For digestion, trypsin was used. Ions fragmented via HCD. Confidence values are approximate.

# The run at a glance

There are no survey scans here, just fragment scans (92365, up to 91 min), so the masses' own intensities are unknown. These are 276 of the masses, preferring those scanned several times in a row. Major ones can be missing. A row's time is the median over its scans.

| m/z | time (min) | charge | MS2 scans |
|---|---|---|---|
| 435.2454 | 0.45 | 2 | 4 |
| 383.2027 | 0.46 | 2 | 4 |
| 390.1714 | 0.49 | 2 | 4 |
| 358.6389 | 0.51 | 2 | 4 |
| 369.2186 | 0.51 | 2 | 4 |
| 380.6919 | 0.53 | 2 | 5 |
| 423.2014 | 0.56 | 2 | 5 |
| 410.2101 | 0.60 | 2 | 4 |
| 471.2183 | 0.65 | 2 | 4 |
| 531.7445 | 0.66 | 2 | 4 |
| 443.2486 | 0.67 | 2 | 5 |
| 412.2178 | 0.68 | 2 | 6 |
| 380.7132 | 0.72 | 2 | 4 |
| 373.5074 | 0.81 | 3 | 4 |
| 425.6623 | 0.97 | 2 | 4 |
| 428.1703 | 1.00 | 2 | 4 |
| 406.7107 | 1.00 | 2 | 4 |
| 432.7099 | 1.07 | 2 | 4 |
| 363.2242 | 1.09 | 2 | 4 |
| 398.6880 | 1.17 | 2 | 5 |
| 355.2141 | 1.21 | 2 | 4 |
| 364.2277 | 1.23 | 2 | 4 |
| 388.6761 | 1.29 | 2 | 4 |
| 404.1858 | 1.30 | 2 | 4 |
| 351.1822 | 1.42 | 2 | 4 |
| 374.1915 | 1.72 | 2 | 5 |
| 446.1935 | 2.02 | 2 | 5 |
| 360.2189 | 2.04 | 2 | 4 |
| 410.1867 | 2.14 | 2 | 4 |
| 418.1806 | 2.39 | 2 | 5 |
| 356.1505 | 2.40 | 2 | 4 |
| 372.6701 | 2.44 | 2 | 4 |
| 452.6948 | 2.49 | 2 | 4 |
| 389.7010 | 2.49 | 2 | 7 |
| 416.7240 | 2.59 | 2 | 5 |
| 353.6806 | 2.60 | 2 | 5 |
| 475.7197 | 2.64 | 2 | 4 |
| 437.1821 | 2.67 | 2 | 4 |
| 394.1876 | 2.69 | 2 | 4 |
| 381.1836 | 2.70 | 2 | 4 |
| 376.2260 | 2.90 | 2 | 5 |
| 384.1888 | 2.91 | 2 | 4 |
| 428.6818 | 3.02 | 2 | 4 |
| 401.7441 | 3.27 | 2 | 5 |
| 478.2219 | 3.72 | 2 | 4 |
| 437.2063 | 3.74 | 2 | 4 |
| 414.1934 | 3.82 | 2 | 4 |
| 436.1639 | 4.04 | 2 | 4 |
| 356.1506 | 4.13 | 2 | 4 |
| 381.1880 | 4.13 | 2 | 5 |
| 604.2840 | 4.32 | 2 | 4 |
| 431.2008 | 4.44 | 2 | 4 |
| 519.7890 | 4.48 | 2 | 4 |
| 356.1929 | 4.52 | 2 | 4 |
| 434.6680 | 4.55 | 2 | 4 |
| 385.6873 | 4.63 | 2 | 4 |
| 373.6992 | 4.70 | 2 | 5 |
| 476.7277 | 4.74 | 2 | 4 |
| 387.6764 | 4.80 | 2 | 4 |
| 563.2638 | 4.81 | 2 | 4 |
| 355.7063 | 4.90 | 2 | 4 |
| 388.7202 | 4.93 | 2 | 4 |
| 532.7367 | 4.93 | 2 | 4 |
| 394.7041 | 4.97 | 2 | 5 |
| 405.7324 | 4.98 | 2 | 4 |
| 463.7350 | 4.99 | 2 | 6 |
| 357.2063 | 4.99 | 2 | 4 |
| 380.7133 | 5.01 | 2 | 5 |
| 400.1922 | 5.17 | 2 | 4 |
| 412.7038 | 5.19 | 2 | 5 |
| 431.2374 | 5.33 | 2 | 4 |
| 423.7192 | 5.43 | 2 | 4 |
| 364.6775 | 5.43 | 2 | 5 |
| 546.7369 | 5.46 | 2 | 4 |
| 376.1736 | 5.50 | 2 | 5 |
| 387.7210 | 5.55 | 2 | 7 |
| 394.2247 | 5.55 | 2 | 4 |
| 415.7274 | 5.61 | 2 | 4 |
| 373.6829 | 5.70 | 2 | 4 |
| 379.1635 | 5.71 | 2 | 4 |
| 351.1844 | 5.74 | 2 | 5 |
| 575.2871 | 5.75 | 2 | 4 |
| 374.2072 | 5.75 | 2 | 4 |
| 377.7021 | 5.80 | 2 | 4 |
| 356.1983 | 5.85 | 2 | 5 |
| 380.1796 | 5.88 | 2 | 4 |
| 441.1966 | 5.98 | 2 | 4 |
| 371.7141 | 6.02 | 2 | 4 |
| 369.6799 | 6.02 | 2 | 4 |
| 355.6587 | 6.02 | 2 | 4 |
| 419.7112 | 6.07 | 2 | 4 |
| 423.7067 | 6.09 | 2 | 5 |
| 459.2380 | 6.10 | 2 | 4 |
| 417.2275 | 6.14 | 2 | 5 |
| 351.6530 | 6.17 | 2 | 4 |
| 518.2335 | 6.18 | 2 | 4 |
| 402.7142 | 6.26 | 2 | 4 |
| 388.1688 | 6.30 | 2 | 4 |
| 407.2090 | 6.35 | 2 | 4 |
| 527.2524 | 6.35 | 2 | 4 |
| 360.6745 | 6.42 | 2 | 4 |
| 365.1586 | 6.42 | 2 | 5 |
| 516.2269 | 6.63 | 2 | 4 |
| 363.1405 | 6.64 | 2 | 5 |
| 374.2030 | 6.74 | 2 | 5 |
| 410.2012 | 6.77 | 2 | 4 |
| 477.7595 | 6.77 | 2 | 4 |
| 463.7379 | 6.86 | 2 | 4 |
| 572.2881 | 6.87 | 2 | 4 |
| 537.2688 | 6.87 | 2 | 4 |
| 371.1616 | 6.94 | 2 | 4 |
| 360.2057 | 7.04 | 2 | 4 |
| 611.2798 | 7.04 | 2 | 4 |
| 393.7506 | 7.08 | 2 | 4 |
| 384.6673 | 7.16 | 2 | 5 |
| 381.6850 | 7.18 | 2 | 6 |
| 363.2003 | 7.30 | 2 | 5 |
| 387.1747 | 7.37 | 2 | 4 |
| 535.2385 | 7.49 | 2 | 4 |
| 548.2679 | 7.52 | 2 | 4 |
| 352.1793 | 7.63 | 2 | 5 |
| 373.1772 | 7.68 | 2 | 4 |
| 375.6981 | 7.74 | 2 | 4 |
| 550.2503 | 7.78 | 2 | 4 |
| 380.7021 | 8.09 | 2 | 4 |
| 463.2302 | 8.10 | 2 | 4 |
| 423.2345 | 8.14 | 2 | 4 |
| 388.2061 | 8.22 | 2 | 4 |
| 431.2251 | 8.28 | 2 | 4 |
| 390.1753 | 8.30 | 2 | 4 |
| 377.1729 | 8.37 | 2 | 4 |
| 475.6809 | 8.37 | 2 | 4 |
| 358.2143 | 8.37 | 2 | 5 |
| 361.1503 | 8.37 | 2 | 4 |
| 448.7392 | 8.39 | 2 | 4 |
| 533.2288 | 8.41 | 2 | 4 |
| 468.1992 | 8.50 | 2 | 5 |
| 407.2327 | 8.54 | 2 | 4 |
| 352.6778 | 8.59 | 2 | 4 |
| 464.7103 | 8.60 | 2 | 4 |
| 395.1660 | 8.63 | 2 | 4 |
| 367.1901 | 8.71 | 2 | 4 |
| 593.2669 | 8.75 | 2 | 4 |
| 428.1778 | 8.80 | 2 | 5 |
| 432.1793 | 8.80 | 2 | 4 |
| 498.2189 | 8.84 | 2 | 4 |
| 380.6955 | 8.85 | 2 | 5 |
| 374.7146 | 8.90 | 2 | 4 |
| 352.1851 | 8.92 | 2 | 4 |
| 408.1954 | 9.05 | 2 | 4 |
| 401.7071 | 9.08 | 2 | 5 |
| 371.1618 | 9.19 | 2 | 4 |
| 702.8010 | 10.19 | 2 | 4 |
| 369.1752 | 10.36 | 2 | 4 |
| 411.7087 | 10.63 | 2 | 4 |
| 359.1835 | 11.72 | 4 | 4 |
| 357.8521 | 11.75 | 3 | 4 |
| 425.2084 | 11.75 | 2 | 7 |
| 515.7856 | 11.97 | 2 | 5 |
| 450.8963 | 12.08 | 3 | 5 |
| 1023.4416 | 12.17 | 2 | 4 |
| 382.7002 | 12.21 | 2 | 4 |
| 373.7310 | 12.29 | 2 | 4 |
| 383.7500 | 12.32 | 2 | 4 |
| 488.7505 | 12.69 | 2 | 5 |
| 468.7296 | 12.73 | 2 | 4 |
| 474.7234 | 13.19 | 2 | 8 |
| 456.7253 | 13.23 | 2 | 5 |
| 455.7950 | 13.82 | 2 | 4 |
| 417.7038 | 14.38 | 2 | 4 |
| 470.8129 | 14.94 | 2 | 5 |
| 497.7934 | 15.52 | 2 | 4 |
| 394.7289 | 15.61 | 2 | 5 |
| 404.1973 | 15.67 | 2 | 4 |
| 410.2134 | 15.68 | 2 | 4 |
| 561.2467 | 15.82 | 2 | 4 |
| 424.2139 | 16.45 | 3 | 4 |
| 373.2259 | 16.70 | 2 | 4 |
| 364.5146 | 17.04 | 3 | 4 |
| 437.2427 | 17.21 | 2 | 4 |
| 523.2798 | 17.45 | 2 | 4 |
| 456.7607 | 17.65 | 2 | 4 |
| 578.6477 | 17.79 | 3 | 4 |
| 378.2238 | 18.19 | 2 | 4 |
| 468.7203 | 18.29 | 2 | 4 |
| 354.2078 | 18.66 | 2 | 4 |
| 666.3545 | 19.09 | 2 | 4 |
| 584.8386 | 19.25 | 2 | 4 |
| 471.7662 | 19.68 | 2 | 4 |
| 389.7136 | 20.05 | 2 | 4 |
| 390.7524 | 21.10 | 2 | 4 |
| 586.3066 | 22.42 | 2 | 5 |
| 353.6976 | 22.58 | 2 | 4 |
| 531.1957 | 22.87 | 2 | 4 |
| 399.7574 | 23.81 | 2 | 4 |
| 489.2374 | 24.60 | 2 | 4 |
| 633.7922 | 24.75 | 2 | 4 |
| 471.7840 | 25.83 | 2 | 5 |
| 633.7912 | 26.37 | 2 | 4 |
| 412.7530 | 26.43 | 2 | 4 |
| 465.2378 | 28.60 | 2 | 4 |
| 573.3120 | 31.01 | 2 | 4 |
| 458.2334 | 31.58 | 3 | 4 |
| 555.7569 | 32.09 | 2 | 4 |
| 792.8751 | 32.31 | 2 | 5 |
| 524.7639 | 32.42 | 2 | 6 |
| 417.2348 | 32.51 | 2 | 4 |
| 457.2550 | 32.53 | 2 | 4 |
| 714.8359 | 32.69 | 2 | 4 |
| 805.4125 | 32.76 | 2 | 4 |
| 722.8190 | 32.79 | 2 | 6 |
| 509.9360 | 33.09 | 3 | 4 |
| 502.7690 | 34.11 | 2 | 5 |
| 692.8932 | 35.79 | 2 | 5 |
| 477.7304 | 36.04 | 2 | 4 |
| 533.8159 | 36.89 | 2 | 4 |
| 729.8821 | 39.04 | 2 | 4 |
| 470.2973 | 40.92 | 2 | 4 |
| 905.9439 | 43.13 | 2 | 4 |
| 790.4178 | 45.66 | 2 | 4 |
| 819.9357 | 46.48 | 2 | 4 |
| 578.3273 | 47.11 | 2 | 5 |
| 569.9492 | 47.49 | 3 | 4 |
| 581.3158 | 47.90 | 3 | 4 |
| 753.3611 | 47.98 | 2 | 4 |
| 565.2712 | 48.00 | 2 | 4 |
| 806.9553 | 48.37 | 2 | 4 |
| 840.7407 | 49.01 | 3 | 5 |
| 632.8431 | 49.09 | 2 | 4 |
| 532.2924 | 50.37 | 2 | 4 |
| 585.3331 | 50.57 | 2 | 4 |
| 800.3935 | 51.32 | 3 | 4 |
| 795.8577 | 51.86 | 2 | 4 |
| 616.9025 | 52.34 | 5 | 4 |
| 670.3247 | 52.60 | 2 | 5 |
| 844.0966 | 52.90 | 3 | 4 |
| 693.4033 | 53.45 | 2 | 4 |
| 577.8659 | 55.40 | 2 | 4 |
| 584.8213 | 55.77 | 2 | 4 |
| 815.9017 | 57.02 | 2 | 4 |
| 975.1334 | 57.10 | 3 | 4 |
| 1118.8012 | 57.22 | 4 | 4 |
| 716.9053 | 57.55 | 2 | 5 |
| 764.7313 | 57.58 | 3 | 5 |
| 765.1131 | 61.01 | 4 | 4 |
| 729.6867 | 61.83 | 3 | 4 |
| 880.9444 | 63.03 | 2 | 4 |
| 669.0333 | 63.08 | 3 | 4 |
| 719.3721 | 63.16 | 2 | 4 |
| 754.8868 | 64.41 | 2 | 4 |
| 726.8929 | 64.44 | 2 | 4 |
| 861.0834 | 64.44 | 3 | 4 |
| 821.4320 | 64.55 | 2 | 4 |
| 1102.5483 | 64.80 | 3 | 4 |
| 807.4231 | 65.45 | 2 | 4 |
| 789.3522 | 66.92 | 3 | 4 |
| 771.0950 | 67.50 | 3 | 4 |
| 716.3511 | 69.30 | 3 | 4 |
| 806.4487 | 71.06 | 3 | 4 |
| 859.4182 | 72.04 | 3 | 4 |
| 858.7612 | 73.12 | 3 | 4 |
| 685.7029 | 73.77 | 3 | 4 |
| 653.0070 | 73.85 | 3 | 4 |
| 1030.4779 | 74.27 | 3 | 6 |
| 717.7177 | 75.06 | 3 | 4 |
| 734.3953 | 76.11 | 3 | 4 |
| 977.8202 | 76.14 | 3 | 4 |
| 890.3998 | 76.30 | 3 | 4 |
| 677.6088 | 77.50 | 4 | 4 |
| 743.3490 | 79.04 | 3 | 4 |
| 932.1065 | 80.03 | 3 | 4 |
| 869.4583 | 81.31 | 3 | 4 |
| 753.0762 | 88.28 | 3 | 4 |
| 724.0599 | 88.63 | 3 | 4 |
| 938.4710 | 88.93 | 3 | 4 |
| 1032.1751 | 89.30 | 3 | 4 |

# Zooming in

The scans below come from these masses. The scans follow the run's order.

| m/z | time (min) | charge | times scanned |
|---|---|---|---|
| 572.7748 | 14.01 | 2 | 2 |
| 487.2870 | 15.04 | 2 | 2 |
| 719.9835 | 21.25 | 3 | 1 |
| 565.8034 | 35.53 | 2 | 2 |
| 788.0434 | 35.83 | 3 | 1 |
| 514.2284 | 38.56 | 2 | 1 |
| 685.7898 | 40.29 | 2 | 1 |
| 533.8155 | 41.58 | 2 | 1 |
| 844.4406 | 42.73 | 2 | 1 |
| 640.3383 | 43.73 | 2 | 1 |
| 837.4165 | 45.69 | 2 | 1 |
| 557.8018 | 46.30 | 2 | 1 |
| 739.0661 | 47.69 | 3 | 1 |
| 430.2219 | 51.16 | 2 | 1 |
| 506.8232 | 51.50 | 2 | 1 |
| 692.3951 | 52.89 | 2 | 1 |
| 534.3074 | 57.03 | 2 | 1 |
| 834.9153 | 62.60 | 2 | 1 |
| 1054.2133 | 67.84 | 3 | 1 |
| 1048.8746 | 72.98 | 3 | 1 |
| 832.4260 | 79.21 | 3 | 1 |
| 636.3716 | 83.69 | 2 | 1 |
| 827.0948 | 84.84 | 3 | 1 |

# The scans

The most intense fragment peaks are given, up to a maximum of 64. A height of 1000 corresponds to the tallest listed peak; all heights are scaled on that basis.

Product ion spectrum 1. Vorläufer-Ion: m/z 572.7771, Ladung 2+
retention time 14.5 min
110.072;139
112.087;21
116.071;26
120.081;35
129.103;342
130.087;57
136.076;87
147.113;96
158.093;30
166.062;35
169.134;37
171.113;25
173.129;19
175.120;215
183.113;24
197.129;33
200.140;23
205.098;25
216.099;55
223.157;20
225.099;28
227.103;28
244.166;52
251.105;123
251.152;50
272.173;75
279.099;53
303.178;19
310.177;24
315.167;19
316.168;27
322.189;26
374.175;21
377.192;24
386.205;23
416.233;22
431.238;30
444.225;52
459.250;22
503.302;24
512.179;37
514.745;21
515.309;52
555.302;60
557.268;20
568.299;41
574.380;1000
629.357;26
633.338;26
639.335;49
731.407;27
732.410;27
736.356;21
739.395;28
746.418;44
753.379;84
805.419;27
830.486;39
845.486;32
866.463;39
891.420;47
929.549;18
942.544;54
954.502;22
Suggested sequence: DYLNAHNAAR 0.99
Assignments:
175.120,y1
431.238,y4
568.299,y5
639.335,y6
753.379,y7
377.192,y7^2+
866.463,y8
279.099,b2
158.093,y1-NH3
736.356,y7-NH3
374.175,b3-H2O
251.105,a2
110.072,imm H
112.087,imm R-NH3
136.076,imm Y

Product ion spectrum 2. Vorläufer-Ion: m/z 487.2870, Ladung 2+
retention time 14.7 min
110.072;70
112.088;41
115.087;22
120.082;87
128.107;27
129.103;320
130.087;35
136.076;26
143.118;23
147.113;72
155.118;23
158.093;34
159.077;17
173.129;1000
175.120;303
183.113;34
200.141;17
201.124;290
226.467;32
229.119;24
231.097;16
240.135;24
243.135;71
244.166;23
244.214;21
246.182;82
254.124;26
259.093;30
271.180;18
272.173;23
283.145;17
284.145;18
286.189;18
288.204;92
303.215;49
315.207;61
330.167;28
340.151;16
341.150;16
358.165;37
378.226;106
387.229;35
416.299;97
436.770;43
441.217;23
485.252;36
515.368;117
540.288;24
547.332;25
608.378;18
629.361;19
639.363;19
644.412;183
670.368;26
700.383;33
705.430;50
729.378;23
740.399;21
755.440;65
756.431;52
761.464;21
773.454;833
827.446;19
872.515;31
Suggested sequence: TVEEVIKR 0.98
Assignments:
175.120,y1
303.215,y2
416.299,y3
515.368,y4
644.412,y5
773.454,y6
387.229,y6^2+
872.515,y7
201.124,b2
330.167,b3
158.093,y1-NH3
286.189,y2-NH3
755.440,y6-H2O
756.431,y6-NH3
378.226,y6-H2O^2+
183.113,b2-H2O
173.129,a2
229.119,int(VE)
231.097,int(EE-CO)
259.093,int(EE)
340.151,int(VEE-H2O)
358.165,int(VEE)
112.088,imm R-NH3

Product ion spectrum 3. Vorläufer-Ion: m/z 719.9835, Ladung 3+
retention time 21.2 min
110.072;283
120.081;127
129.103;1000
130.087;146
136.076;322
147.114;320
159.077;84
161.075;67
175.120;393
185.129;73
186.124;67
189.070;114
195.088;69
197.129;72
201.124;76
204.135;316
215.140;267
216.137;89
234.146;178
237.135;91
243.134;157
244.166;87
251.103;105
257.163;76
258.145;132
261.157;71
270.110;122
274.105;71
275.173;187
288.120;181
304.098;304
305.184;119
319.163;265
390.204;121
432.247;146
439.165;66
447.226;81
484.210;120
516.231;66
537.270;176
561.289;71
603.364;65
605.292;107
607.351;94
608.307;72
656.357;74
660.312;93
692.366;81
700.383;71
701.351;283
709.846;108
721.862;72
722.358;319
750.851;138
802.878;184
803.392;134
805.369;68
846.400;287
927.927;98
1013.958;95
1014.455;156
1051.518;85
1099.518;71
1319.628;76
Suggested sequence: MGDYSGEVTEENRDAAQASK 0.99
Assignments:
147.114,y1
234.146,y2
305.184,y3
1319.628,y12
660.312,y12^2+
709.846,y13^2+
802.878,y15^2+
846.400,y16^2+
927.927,y17^2+
1013.958,y19^2+
189.070,b2
304.098,b3
129.103,y1-H2O
130.087,y1-NH3
216.137,y2-H2O
161.075,a2
274.105,int(SGE)
136.076,imm Y
1014.455,y19^2+ M+1

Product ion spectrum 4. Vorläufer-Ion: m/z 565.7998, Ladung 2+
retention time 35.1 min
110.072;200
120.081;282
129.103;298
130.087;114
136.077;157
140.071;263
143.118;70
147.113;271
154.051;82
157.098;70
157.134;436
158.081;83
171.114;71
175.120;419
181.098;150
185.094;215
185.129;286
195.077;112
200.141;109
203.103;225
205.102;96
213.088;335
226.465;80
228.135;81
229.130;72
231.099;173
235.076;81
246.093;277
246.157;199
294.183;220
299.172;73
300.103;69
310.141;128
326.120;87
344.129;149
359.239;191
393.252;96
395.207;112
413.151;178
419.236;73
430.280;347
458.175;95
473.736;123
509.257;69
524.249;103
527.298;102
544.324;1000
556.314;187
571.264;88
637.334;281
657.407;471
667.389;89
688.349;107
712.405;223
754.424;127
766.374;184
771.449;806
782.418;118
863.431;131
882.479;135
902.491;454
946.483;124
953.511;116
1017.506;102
Suggested sequence: IASM[+15.9949]GVYVFK 0.99
Assignments:
147.113,y1
294.183,y2
393.252,y3
556.314,y4
712.405,y6
946.483,y8
473.736,y8^2+
1017.506,y9
509.257,y9^2+
185.129,b2
129.103,y1-H2O
130.087,y1-NH3
882.479,y8-CH4SO
953.511,y9-CH4SO
157.134,a2
120.081,imm F
136.077,imm Y

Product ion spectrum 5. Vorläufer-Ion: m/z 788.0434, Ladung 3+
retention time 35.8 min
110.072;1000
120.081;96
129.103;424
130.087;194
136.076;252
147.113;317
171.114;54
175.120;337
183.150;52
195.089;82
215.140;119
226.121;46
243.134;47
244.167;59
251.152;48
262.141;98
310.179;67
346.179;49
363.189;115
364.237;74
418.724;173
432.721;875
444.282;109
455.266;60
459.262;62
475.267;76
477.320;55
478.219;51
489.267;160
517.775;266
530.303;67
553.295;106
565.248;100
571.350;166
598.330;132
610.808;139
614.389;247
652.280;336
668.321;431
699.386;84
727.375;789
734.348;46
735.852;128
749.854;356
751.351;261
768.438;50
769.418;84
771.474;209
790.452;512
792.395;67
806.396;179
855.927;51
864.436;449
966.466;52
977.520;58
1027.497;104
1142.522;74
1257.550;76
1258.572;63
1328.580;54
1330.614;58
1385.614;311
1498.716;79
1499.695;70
Suggested sequence: RQEALEHLGADDYLVSSDTDK 0.99
Assignments:
147.113,y1
262.141,y2
363.189,y3
478.219,y4
565.248,y5
652.280,y6
751.351,y7
1027.497,y9
1142.522,y10
1257.550,y11
1328.580,y12
1385.614,y13
598.330,b5
727.375,b6
864.436,b7
432.721,b7^2+
977.520,b8
489.267,b8^2+
517.775,b9^2+
553.295,b10^2+
610.808,b11^2+
668.321,b12^2+
749.854,b13^2+
806.396,b14^2+
855.927,b15^2+
129.103,y1-H2O
130.087,y1-NH3
699.386,a6
171.114,int(LG)
215.140,int(LE-CO)
243.134,int(LE)
251.152,int(HL)
110.072,imm H
136.076,imm Y

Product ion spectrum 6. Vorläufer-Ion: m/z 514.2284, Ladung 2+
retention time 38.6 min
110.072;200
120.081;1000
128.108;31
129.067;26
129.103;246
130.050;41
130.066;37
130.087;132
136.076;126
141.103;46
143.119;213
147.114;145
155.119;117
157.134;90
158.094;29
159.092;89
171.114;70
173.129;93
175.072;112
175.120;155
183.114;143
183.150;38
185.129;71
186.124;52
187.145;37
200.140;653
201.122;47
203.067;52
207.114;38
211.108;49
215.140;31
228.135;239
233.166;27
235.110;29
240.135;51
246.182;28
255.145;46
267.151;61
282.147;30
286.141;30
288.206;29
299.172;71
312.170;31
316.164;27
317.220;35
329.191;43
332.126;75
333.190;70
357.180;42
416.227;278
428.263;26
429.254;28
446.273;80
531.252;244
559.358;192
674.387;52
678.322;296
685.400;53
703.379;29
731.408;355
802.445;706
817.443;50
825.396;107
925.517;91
Suggested sequence: DSFFDSGPR 0.99
Assignments:
175.120,y1
329.191,y3
416.227,y4
531.252,y5
678.322,y6
825.396,y7
203.067,b2
158.094,y1-NH3
255.145,y2-NH3
312.170,y3-NH3
332.126,b3-H2O
175.072,a2
120.081,imm F

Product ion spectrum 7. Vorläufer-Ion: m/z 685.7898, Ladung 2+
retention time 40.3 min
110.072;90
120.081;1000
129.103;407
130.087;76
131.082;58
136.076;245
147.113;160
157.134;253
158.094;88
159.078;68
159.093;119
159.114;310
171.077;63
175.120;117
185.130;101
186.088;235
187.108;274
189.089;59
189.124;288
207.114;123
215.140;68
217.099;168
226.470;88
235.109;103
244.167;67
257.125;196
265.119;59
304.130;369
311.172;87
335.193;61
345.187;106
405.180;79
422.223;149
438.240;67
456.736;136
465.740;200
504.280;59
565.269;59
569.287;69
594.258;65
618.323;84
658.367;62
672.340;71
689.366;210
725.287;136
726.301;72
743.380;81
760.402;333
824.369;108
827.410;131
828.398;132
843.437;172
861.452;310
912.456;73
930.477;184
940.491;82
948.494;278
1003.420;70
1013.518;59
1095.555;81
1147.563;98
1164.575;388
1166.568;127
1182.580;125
Suggested sequence: ASSDWVMDSMNK 0.80 / ASSDWVMEGM[+15.9949]NK 0.10
More than one peptide fits the precursor and some of the fragments.
Assignments for the first candidate:
147.113,y1
594.258,y5
824.369,y7
159.078,b2
129.103,y1-H2O
130.087,y1-NH3
131.082,a2
159.093,imm W
Likely interfering peptide: KFVENAATSFSVA [z=2] - y2 189.124, b6 689.366, b7 760.402, b8 861.452, b10 1095.555, b11 1182.580

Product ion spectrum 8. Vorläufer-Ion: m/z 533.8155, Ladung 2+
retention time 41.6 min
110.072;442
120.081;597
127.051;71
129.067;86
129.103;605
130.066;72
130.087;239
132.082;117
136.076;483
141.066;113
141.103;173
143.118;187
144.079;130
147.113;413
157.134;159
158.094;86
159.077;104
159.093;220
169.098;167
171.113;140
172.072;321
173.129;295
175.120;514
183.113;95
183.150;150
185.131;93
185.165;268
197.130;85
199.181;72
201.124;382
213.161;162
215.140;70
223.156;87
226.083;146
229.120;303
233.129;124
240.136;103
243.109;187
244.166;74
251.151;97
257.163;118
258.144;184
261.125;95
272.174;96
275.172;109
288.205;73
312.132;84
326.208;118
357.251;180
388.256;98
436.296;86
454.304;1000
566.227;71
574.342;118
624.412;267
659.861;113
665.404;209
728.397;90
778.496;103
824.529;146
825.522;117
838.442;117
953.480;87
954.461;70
Suggested sequence: NGASLGLPPLK 0.99
Assignments:
147.113,y1
357.251,y3
454.304,y4
624.412,y6
824.529,y8
172.072,b2
243.109,b3
129.103,y1-H2O
130.087,y1-NH3
436.296,y4-H2O
226.083,b3-NH3
312.132,b4-H2O
144.079,a2
240.136,int(SLG-H2O)
258.144,int(SLG)

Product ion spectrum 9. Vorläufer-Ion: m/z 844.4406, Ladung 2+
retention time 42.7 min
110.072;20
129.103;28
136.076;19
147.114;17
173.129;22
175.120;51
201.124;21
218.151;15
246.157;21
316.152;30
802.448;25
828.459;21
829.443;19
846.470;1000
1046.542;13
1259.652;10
Suggested sequence: SLDINVDKVELEDAK 0.90
Assignments:
147.114,y1
218.151,y2
1046.542,y9
1259.652,y11
201.124,b2
316.152,b3
129.103,y1-H2O
173.129,a2

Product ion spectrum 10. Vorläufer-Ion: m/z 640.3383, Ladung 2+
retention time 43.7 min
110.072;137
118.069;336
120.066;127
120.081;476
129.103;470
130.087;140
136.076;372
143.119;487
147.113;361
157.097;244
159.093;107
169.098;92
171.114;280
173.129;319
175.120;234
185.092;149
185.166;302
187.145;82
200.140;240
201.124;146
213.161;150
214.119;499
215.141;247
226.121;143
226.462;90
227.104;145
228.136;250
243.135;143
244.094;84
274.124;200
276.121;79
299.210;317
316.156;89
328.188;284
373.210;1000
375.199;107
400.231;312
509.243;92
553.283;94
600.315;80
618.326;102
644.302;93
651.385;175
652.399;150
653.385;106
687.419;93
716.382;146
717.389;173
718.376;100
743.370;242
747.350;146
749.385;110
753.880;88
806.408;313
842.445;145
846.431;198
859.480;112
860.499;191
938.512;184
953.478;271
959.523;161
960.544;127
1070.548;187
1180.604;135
Suggested sequence: VGGLFGGGYVPEK 0.99
Assignments:
147.113,y1
373.210,y3
749.385,y7
375.199,y7^2+
806.408,y8
953.478,y9
1180.604,y12
157.097,b2
214.119,b3
130.087,y1-NH3
129.103,a2
228.136,int(GGL)
120.081,imm F
136.076,imm Y

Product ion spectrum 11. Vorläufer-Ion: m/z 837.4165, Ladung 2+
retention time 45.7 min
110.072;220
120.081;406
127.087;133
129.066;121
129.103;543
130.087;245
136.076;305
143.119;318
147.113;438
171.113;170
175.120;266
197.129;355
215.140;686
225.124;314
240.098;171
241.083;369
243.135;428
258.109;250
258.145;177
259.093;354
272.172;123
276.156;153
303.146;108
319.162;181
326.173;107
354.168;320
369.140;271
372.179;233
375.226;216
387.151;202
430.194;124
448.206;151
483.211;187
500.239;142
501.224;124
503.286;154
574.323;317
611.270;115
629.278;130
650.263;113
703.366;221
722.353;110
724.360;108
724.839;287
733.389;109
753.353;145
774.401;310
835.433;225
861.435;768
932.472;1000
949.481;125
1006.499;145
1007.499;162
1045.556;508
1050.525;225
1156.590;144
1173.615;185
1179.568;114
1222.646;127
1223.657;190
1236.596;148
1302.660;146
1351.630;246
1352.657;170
Suggested sequence: ELEEQLASAEAQVEK 0.99
Assignments:
147.113,y1
276.156,y2
375.226,y3
503.286,y4
574.323,y5
703.366,y6
774.401,y7
861.435,y8
932.472,y9
1045.556,y10
1173.615,y11
1302.660,y12
243.135,b2
372.179,b3
501.224,b4
629.278,b5
129.103,y1-H2O
130.087,y1-NH3
258.145,y2-H2O
1156.590,y11-NH3
225.124,b2-H2O
354.168,b3-H2O
483.211,b4-H2O
611.270,b5-H2O
724.360,b6-H2O
215.140,a2
240.098,int(EQ-H2O)
241.083,int(EE-H2O)
258.109,int(EQ)
259.093,int(EE)
369.140,int(EEQ-H2O)
387.151,int(EEQ)
500.239,int(LEEQ)

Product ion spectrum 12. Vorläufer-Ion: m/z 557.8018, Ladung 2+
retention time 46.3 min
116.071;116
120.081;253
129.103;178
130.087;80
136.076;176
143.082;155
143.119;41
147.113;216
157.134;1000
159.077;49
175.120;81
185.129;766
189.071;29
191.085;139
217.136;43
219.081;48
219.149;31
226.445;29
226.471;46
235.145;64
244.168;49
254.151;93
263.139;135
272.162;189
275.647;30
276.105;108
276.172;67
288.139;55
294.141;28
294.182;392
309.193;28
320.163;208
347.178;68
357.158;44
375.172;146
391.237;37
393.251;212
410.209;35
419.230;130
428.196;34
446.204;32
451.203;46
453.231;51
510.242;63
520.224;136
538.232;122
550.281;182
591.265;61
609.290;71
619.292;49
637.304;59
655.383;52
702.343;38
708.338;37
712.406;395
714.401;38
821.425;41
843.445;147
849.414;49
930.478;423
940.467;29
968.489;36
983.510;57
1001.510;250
Compared with scan 4, this peptide measures about 16.00 Da lighter. Shared peaks include scan 4's b2, y1, y2, y3 and y6. Moved by the same mass: scan 4's y8 to 930.478, y9 to 1001.510.
Suggested sequence: IASMGVYVFK 0.99
Assignments:
147.113,y1
294.182,y2
393.251,y3
655.383,y5
712.406,y6
843.445,y7
930.478,y8
1001.510,y9
185.129,b2
272.162,b3
821.425,b8
968.489,b9
129.103,y1-H2O
130.087,y1-NH3
276.172,y2-H2O
983.510,y9-H2O
254.151,b3-H2O
157.134,a2
244.168,a3
159.077,int(AS)
189.071,int(MG)
191.085,int(SM-CO)
219.081,int(SM)
235.145,int(VY-CO)
263.139,int(VY)
276.105,int(SMG)
288.139,int(MGV)
320.163,int(GVY)
375.172,int(SMGV)
410.209,int(YVF)
419.230,int(GVYV)
451.203,int(MGVY)
120.081,imm F
136.076,imm Y

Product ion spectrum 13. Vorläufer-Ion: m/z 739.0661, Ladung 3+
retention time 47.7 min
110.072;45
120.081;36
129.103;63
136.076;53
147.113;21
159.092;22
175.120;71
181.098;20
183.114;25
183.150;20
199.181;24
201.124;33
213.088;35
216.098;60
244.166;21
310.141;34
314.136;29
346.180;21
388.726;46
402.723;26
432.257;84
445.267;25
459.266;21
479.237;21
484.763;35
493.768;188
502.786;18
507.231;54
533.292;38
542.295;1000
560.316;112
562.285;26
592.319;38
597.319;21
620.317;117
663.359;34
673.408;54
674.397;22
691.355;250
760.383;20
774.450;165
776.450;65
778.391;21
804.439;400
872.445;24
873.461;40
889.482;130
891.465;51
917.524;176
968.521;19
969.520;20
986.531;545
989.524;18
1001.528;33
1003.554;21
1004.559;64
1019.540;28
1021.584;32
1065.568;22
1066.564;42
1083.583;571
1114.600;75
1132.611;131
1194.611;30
Suggested sequence: GGGPTHLAILSQPPDTIQGSLR 0.99
Assignments:
175.120,y1
432.257,y4
560.316,y5
673.408,y6
774.450,y7
889.482,y8
986.531,y9
493.768,y9^2+
1083.583,y10
542.295,y10^2+
507.231,b6
620.317,b7
691.355,b8
346.180,b8^2+
804.439,b9
402.723,b9^2+
917.524,b10
459.266,b10^2+
1004.559,b11
502.786,b11^2+
1132.611,b12
872.445,y8-NH3
968.521,y9-H2O
484.763,y9-H2O^2+
1065.568,y10-H2O
1066.564,y10-NH3
533.292,y10-H2O^2+
1194.611,y11-NH3
597.319,y11-H2O^2+
1114.600,b12-H2O
479.237,a6
592.319,a7
663.359,a8
183.114,int(LS-H2O)
201.124,int(LS)
213.088,int(PD)
216.098,int(SQ)
310.141,int(PPD)
314.136,int(PDT)
110.072,imm H
969.520,y9-H2O M+1

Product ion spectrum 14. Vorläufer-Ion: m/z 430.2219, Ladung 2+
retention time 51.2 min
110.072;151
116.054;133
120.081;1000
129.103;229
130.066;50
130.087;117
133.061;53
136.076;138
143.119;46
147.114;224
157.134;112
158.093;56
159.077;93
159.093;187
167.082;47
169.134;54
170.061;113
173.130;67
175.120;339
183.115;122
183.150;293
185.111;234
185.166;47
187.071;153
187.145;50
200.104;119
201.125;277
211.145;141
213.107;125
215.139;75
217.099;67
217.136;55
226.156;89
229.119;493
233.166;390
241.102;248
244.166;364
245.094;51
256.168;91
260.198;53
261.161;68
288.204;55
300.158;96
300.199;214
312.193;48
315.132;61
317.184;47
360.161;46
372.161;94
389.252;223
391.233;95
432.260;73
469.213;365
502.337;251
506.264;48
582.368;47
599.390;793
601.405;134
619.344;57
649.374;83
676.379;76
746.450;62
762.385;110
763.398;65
Suggested sequence: unknown

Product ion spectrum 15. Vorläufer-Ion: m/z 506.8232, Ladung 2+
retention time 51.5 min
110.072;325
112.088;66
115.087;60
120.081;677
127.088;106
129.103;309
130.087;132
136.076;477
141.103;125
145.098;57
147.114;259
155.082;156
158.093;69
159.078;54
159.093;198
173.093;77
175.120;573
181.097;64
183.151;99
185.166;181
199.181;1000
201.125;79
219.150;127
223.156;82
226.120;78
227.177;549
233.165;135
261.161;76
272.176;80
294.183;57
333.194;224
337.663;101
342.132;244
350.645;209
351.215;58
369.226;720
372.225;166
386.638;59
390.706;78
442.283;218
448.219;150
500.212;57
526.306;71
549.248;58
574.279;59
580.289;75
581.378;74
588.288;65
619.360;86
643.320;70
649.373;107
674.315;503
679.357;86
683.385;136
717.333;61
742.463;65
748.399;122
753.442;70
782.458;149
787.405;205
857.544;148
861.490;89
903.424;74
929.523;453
Suggested sequence: no confident match

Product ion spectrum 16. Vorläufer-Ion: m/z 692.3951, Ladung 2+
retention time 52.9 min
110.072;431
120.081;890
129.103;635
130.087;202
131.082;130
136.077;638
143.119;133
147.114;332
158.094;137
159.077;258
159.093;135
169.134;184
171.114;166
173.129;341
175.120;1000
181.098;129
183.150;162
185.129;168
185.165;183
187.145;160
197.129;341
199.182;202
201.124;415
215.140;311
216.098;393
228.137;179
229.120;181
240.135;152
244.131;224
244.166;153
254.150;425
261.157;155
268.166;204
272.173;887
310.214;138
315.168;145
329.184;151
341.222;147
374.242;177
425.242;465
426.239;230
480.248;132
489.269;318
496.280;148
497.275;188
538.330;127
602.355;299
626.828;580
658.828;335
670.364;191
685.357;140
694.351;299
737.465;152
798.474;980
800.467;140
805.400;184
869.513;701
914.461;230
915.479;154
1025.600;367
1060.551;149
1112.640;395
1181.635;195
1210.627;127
Suggested sequence: ASLSGVAPVLDLNK 0.99
Assignments:
147.114,y1
261.157,y2
374.242,y3
489.269,y4
602.355,y5
798.474,y7
869.513,y8
1025.600,y10
1112.640,y11
159.077,b2
129.103,y1-H2O
130.087,y1-NH3
244.131,y2-NH3
254.150,b3-H2O
497.275,b6-H2O
131.082,a2
244.166,a3
228.137,int(GVA)
268.166,int(VAP)
310.214,int(PVL)
315.168,int(SGVA)
425.242,int(PVLD)
538.330,int(PVLDL)

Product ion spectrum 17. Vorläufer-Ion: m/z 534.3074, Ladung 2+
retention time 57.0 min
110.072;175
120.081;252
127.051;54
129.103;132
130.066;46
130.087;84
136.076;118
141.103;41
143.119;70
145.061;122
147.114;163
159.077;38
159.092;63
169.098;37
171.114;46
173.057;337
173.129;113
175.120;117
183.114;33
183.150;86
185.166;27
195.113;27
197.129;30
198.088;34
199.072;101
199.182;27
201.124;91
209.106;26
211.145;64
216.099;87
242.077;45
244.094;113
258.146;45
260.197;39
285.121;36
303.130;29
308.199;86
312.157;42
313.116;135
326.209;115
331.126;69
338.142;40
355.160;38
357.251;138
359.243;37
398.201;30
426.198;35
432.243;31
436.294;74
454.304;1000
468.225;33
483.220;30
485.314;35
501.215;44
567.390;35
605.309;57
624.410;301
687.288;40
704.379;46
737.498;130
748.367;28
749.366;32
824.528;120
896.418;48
Compared with scan 8, the neutral mass is about 0.98 Da heavier. Recurring here: scan 8's y1, y3, y4, y6 and y8. Moved by the same mass: scan 8's b2 to 173.057, b3 to 244.094.
Suggested sequence: N[+0.9840]GASLGLPPLK 0.99
Assignments:
147.114,y1
260.197,y2
357.251,y3
454.304,y4
567.390,y5
624.410,y6
737.498,y7
824.528,y8
173.057,b2
244.094,b3
331.126,b4
129.103,y1-H2O
130.087,y1-NH3
436.294,y4-H2O
313.116,b4-H2O
426.198,b5-H2O
483.220,b6-H2O
145.061,a2
216.099,a3
303.130,a4
143.119,int(LG-CO)
159.077,int(AS)
171.114,int(LG)
173.129,int(SL-CO)
183.114,int(SL-H2O)
183.150,int(LP-CO)
195.113,int(PP)
201.124,int(SL)
211.145,int(LP)
258.146,int(SLG)
308.199,int(LPP)

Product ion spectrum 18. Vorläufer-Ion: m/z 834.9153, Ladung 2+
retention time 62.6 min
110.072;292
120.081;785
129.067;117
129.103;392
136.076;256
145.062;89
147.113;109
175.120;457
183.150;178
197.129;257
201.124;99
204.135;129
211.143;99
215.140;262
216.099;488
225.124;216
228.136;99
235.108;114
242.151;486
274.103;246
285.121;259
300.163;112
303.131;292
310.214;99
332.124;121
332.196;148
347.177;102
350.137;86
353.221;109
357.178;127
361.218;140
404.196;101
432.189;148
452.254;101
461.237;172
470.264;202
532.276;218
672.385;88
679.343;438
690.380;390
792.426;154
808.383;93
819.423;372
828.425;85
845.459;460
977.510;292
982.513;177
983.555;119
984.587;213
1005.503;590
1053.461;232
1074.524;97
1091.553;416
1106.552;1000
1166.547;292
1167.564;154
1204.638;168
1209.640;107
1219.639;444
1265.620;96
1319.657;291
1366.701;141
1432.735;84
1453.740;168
Suggested sequence: TNSFLTWESLESVR 0.99
Assignments:
175.120,y1
361.218,y3
690.380,y6
819.423,y7
1005.503,y8
1106.552,y9
1219.639,y10
1366.701,y11
1453.740,y12
216.099,b2
303.131,b3
285.121,b3-H2O
432.189,b4-H2O
120.081,imm F

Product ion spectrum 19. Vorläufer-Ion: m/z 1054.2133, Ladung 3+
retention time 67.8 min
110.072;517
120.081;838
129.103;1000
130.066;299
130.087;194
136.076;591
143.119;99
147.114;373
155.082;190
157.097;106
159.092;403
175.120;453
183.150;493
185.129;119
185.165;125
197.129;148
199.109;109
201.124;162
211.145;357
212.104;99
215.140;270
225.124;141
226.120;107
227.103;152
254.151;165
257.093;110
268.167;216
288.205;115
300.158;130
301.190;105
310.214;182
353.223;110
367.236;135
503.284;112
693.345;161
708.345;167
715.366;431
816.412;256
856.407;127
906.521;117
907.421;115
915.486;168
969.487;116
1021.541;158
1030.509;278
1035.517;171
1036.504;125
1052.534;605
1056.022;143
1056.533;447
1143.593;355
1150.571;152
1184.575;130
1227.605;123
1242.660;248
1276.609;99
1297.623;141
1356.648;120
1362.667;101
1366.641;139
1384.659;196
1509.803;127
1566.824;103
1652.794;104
Suggested sequence: ALVVHSEGLDEM[+15.9949]SPLGPGLVLDVTPDNIEK 0.90
Assignments:
147.114,y1
503.284,y4
715.366,y6
816.412,y7
915.486,y8
1030.509,y9
1143.593,y10
1242.660,y11
1509.803,y14
1566.824,y15
185.129,b2
906.521,b9
1021.541,b10
1150.571,b11
1297.623,b12
1384.659,b13
129.103,y1-H2O
130.087,y1-NH3
130.066,y2-NH3^2+
1366.641,b13-H2O
1356.648,a13
212.104,int(GPG)
268.167,int(PLG)
300.158,int(EGL)
367.236,int(PGLV)
110.072,imm H

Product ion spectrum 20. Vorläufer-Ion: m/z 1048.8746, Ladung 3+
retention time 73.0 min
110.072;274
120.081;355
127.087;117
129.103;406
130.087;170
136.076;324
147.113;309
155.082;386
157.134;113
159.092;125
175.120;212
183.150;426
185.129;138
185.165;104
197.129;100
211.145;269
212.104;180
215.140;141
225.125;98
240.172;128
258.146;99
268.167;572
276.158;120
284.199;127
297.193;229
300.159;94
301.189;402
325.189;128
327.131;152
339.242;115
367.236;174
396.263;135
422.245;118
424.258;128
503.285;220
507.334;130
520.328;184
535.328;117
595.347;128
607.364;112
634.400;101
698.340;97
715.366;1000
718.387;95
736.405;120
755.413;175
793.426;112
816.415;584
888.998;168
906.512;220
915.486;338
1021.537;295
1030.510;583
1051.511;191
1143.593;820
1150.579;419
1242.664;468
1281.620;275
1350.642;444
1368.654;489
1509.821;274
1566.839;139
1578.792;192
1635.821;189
Relative to scan 19, the neutral mass is about 16.02 Da lighter. Recurring here: scan 19's y6, y7, y8, y9, y10, y11, y14 and y15. Moved by the same mass: that scan's b12 to 1281.620, b13 to 1368.654.
Suggested sequence: ALVVHSEGLDEMSPLGPGLVLDVTPDNIEK 0.99
Assignments:
147.113,y1
276.158,y2
503.285,y4
715.366,y6
816.415,y7
915.486,y8
1030.510,y9
1143.593,y10
1242.664,y11
1509.821,y14
755.413,y14^2+
1566.839,y15
888.998,y17^2+
185.129,b2
284.199,b3
520.328,b5
607.364,b6
736.405,b7
793.426,b8
906.512,b9
1021.537,b10
1150.579,b11
1281.620,b12
1368.654,b13
1578.792,b15
1635.821,b16
129.103,y1-H2O
130.087,y1-NH3
258.146,y2-H2O
698.340,y6-NH3
718.387,b7-H2O
1350.642,b13-H2O
157.134,a2
127.087,int(GP-CO)
155.082,int(GP)
183.150,int(PL-CO)
211.145,int(PL)
212.104,int(GPG)
268.167,int(PLG)
300.159,int(EGL)
325.189,int(LGPG)
327.131,int(PDN)
367.236,int(PGLV)
422.245,int(PLGPG)
535.328,int(PLGPGL)
595.347,int(PGLVLD)
110.072,imm H

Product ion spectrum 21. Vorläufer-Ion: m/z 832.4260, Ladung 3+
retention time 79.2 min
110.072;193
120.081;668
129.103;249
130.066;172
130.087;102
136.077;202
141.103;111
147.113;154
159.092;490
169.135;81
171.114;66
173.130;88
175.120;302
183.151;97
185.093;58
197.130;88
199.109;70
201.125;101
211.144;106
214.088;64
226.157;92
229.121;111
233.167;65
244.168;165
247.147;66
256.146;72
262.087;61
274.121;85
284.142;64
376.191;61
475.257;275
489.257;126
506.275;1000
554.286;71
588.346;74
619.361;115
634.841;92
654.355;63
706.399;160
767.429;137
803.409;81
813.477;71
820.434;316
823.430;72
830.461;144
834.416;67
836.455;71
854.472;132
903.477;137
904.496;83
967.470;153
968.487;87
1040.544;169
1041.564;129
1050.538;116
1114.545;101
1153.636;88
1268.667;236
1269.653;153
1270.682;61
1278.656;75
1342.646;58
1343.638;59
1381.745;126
Suggested sequence: KPTPTELSWIDLFM[+15.9949]NSIPSFR 0.99
Assignments:
175.120,y1
506.275,y4
619.361,y5
706.399,y6
820.434,y7
967.470,y8
1114.545,y9
1342.646,y11
226.157,b2
654.355,b6
767.429,b7
854.472,b8
1040.544,b9
1153.636,b10
1268.667,b11
634.841,b11^2+
1381.745,b12
489.257,y4-NH3
803.409,y7-NH3
903.477,y8-CH4SO
1050.538,y9-CH4SO
1278.656,y11-CH4SO
836.455,b8-H2O
171.114,int(PT-CO)
173.130,int(LS-CO)
183.151,int(IP-CO)
185.093,int(PS)
199.109,int(PT)
201.125,int(LS)
211.144,int(IP)
229.121,int(ID)
262.087,int(M[+15.9949]N)
274.121,int(SW)
376.191,int(DLF)
120.081,imm F
159.092,imm W

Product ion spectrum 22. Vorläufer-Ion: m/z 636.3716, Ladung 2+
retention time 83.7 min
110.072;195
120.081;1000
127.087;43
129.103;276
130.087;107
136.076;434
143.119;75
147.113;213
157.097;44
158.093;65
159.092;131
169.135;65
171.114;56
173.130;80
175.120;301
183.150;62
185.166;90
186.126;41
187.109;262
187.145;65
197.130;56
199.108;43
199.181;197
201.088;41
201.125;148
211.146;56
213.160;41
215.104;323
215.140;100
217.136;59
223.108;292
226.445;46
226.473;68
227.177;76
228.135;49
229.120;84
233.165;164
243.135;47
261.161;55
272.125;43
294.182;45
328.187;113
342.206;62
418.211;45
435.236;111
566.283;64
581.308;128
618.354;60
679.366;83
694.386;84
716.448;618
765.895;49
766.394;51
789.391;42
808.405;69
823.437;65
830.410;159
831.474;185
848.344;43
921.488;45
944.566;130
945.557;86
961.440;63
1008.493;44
Suggested sequence: DVILDPLLAFR 0.99
Assignments:
175.120,y1
716.448,y6
831.474,y7
944.566,y8
215.104,b2
328.187,b3
158.093,y1-NH3
187.109,a2
342.206,int(ILD)
120.081,imm F

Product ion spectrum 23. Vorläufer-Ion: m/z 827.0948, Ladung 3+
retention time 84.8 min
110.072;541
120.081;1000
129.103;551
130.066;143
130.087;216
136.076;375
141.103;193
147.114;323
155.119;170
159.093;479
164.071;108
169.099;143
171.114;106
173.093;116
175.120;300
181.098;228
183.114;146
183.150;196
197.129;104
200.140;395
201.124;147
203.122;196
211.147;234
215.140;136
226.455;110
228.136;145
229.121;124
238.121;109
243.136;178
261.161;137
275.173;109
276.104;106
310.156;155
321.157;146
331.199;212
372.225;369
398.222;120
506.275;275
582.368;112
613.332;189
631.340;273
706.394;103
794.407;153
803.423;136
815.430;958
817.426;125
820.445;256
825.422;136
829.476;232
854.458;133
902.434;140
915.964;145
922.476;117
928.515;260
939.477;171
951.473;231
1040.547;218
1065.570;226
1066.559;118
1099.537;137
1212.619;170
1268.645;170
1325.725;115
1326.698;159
Compared with scan 21, the neutral mass is about 15.99 Da lighter. Recurring here: scan 21's b8, b9, b11, y1, y4, y6 and y7. Moved by the same mass: scan 21's y8 to 951.473.
Suggested sequence: KPTPTELSWIDLFMNSIPSFR 0.90
Assignments:
175.120,y1
506.275,y4
706.394,y6
820.445,y7
951.473,y8
854.458,b8
1040.547,b9
1268.645,b11
803.423,y7-NH3
120.081,imm F
159.093,imm W

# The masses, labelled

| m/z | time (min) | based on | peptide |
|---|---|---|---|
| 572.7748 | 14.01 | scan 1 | DYLNAHNAAR |
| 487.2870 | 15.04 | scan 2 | TVEEVIKR |
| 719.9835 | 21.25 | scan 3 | MGDYSGEVTEENRDAAQASK |
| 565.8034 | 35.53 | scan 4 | IASM[+15.9949]GVYVFK |
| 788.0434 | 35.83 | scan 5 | RQEALEHLGADDYLVSSDTDK |
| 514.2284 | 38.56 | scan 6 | DSFFDSGPR |
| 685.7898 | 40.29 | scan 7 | ASSDWVMDSMNK (uncertain) |
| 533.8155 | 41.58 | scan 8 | NGASLGLPPLK |
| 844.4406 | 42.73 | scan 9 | SLDINVDKVELEDAK |
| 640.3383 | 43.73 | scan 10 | VGGLFGGGYVPEK |
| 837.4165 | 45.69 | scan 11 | ELEEQLASAEAQVEK |
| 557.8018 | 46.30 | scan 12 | IASMGVYVFK |
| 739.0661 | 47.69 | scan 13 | GGGPTHLAILSQPPDTIQGSLR |
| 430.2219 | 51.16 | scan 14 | unknown |
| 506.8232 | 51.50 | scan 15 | unknown |
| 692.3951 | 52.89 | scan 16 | ASLSGVAPVLDLNK |
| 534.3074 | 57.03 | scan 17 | N[+0.9840]GASLGLPPLK |
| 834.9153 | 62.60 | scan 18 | TNSFLTWESLESVR |
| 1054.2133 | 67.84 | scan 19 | ALVVHSEGLDEM[+15.9949]SPLGPGLVLDVTPDNIEK |
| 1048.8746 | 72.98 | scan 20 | ALVVHSEGLDEMSPLGPGLVLDVTPDNIEK |
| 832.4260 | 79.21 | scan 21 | KPTPTELSWIDLFM[+15.9949]NSIPSFR |
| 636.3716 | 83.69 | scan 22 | DVILDPLLAFR |
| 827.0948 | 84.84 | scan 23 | KPTPTELSWIDLFMNSIPSFR |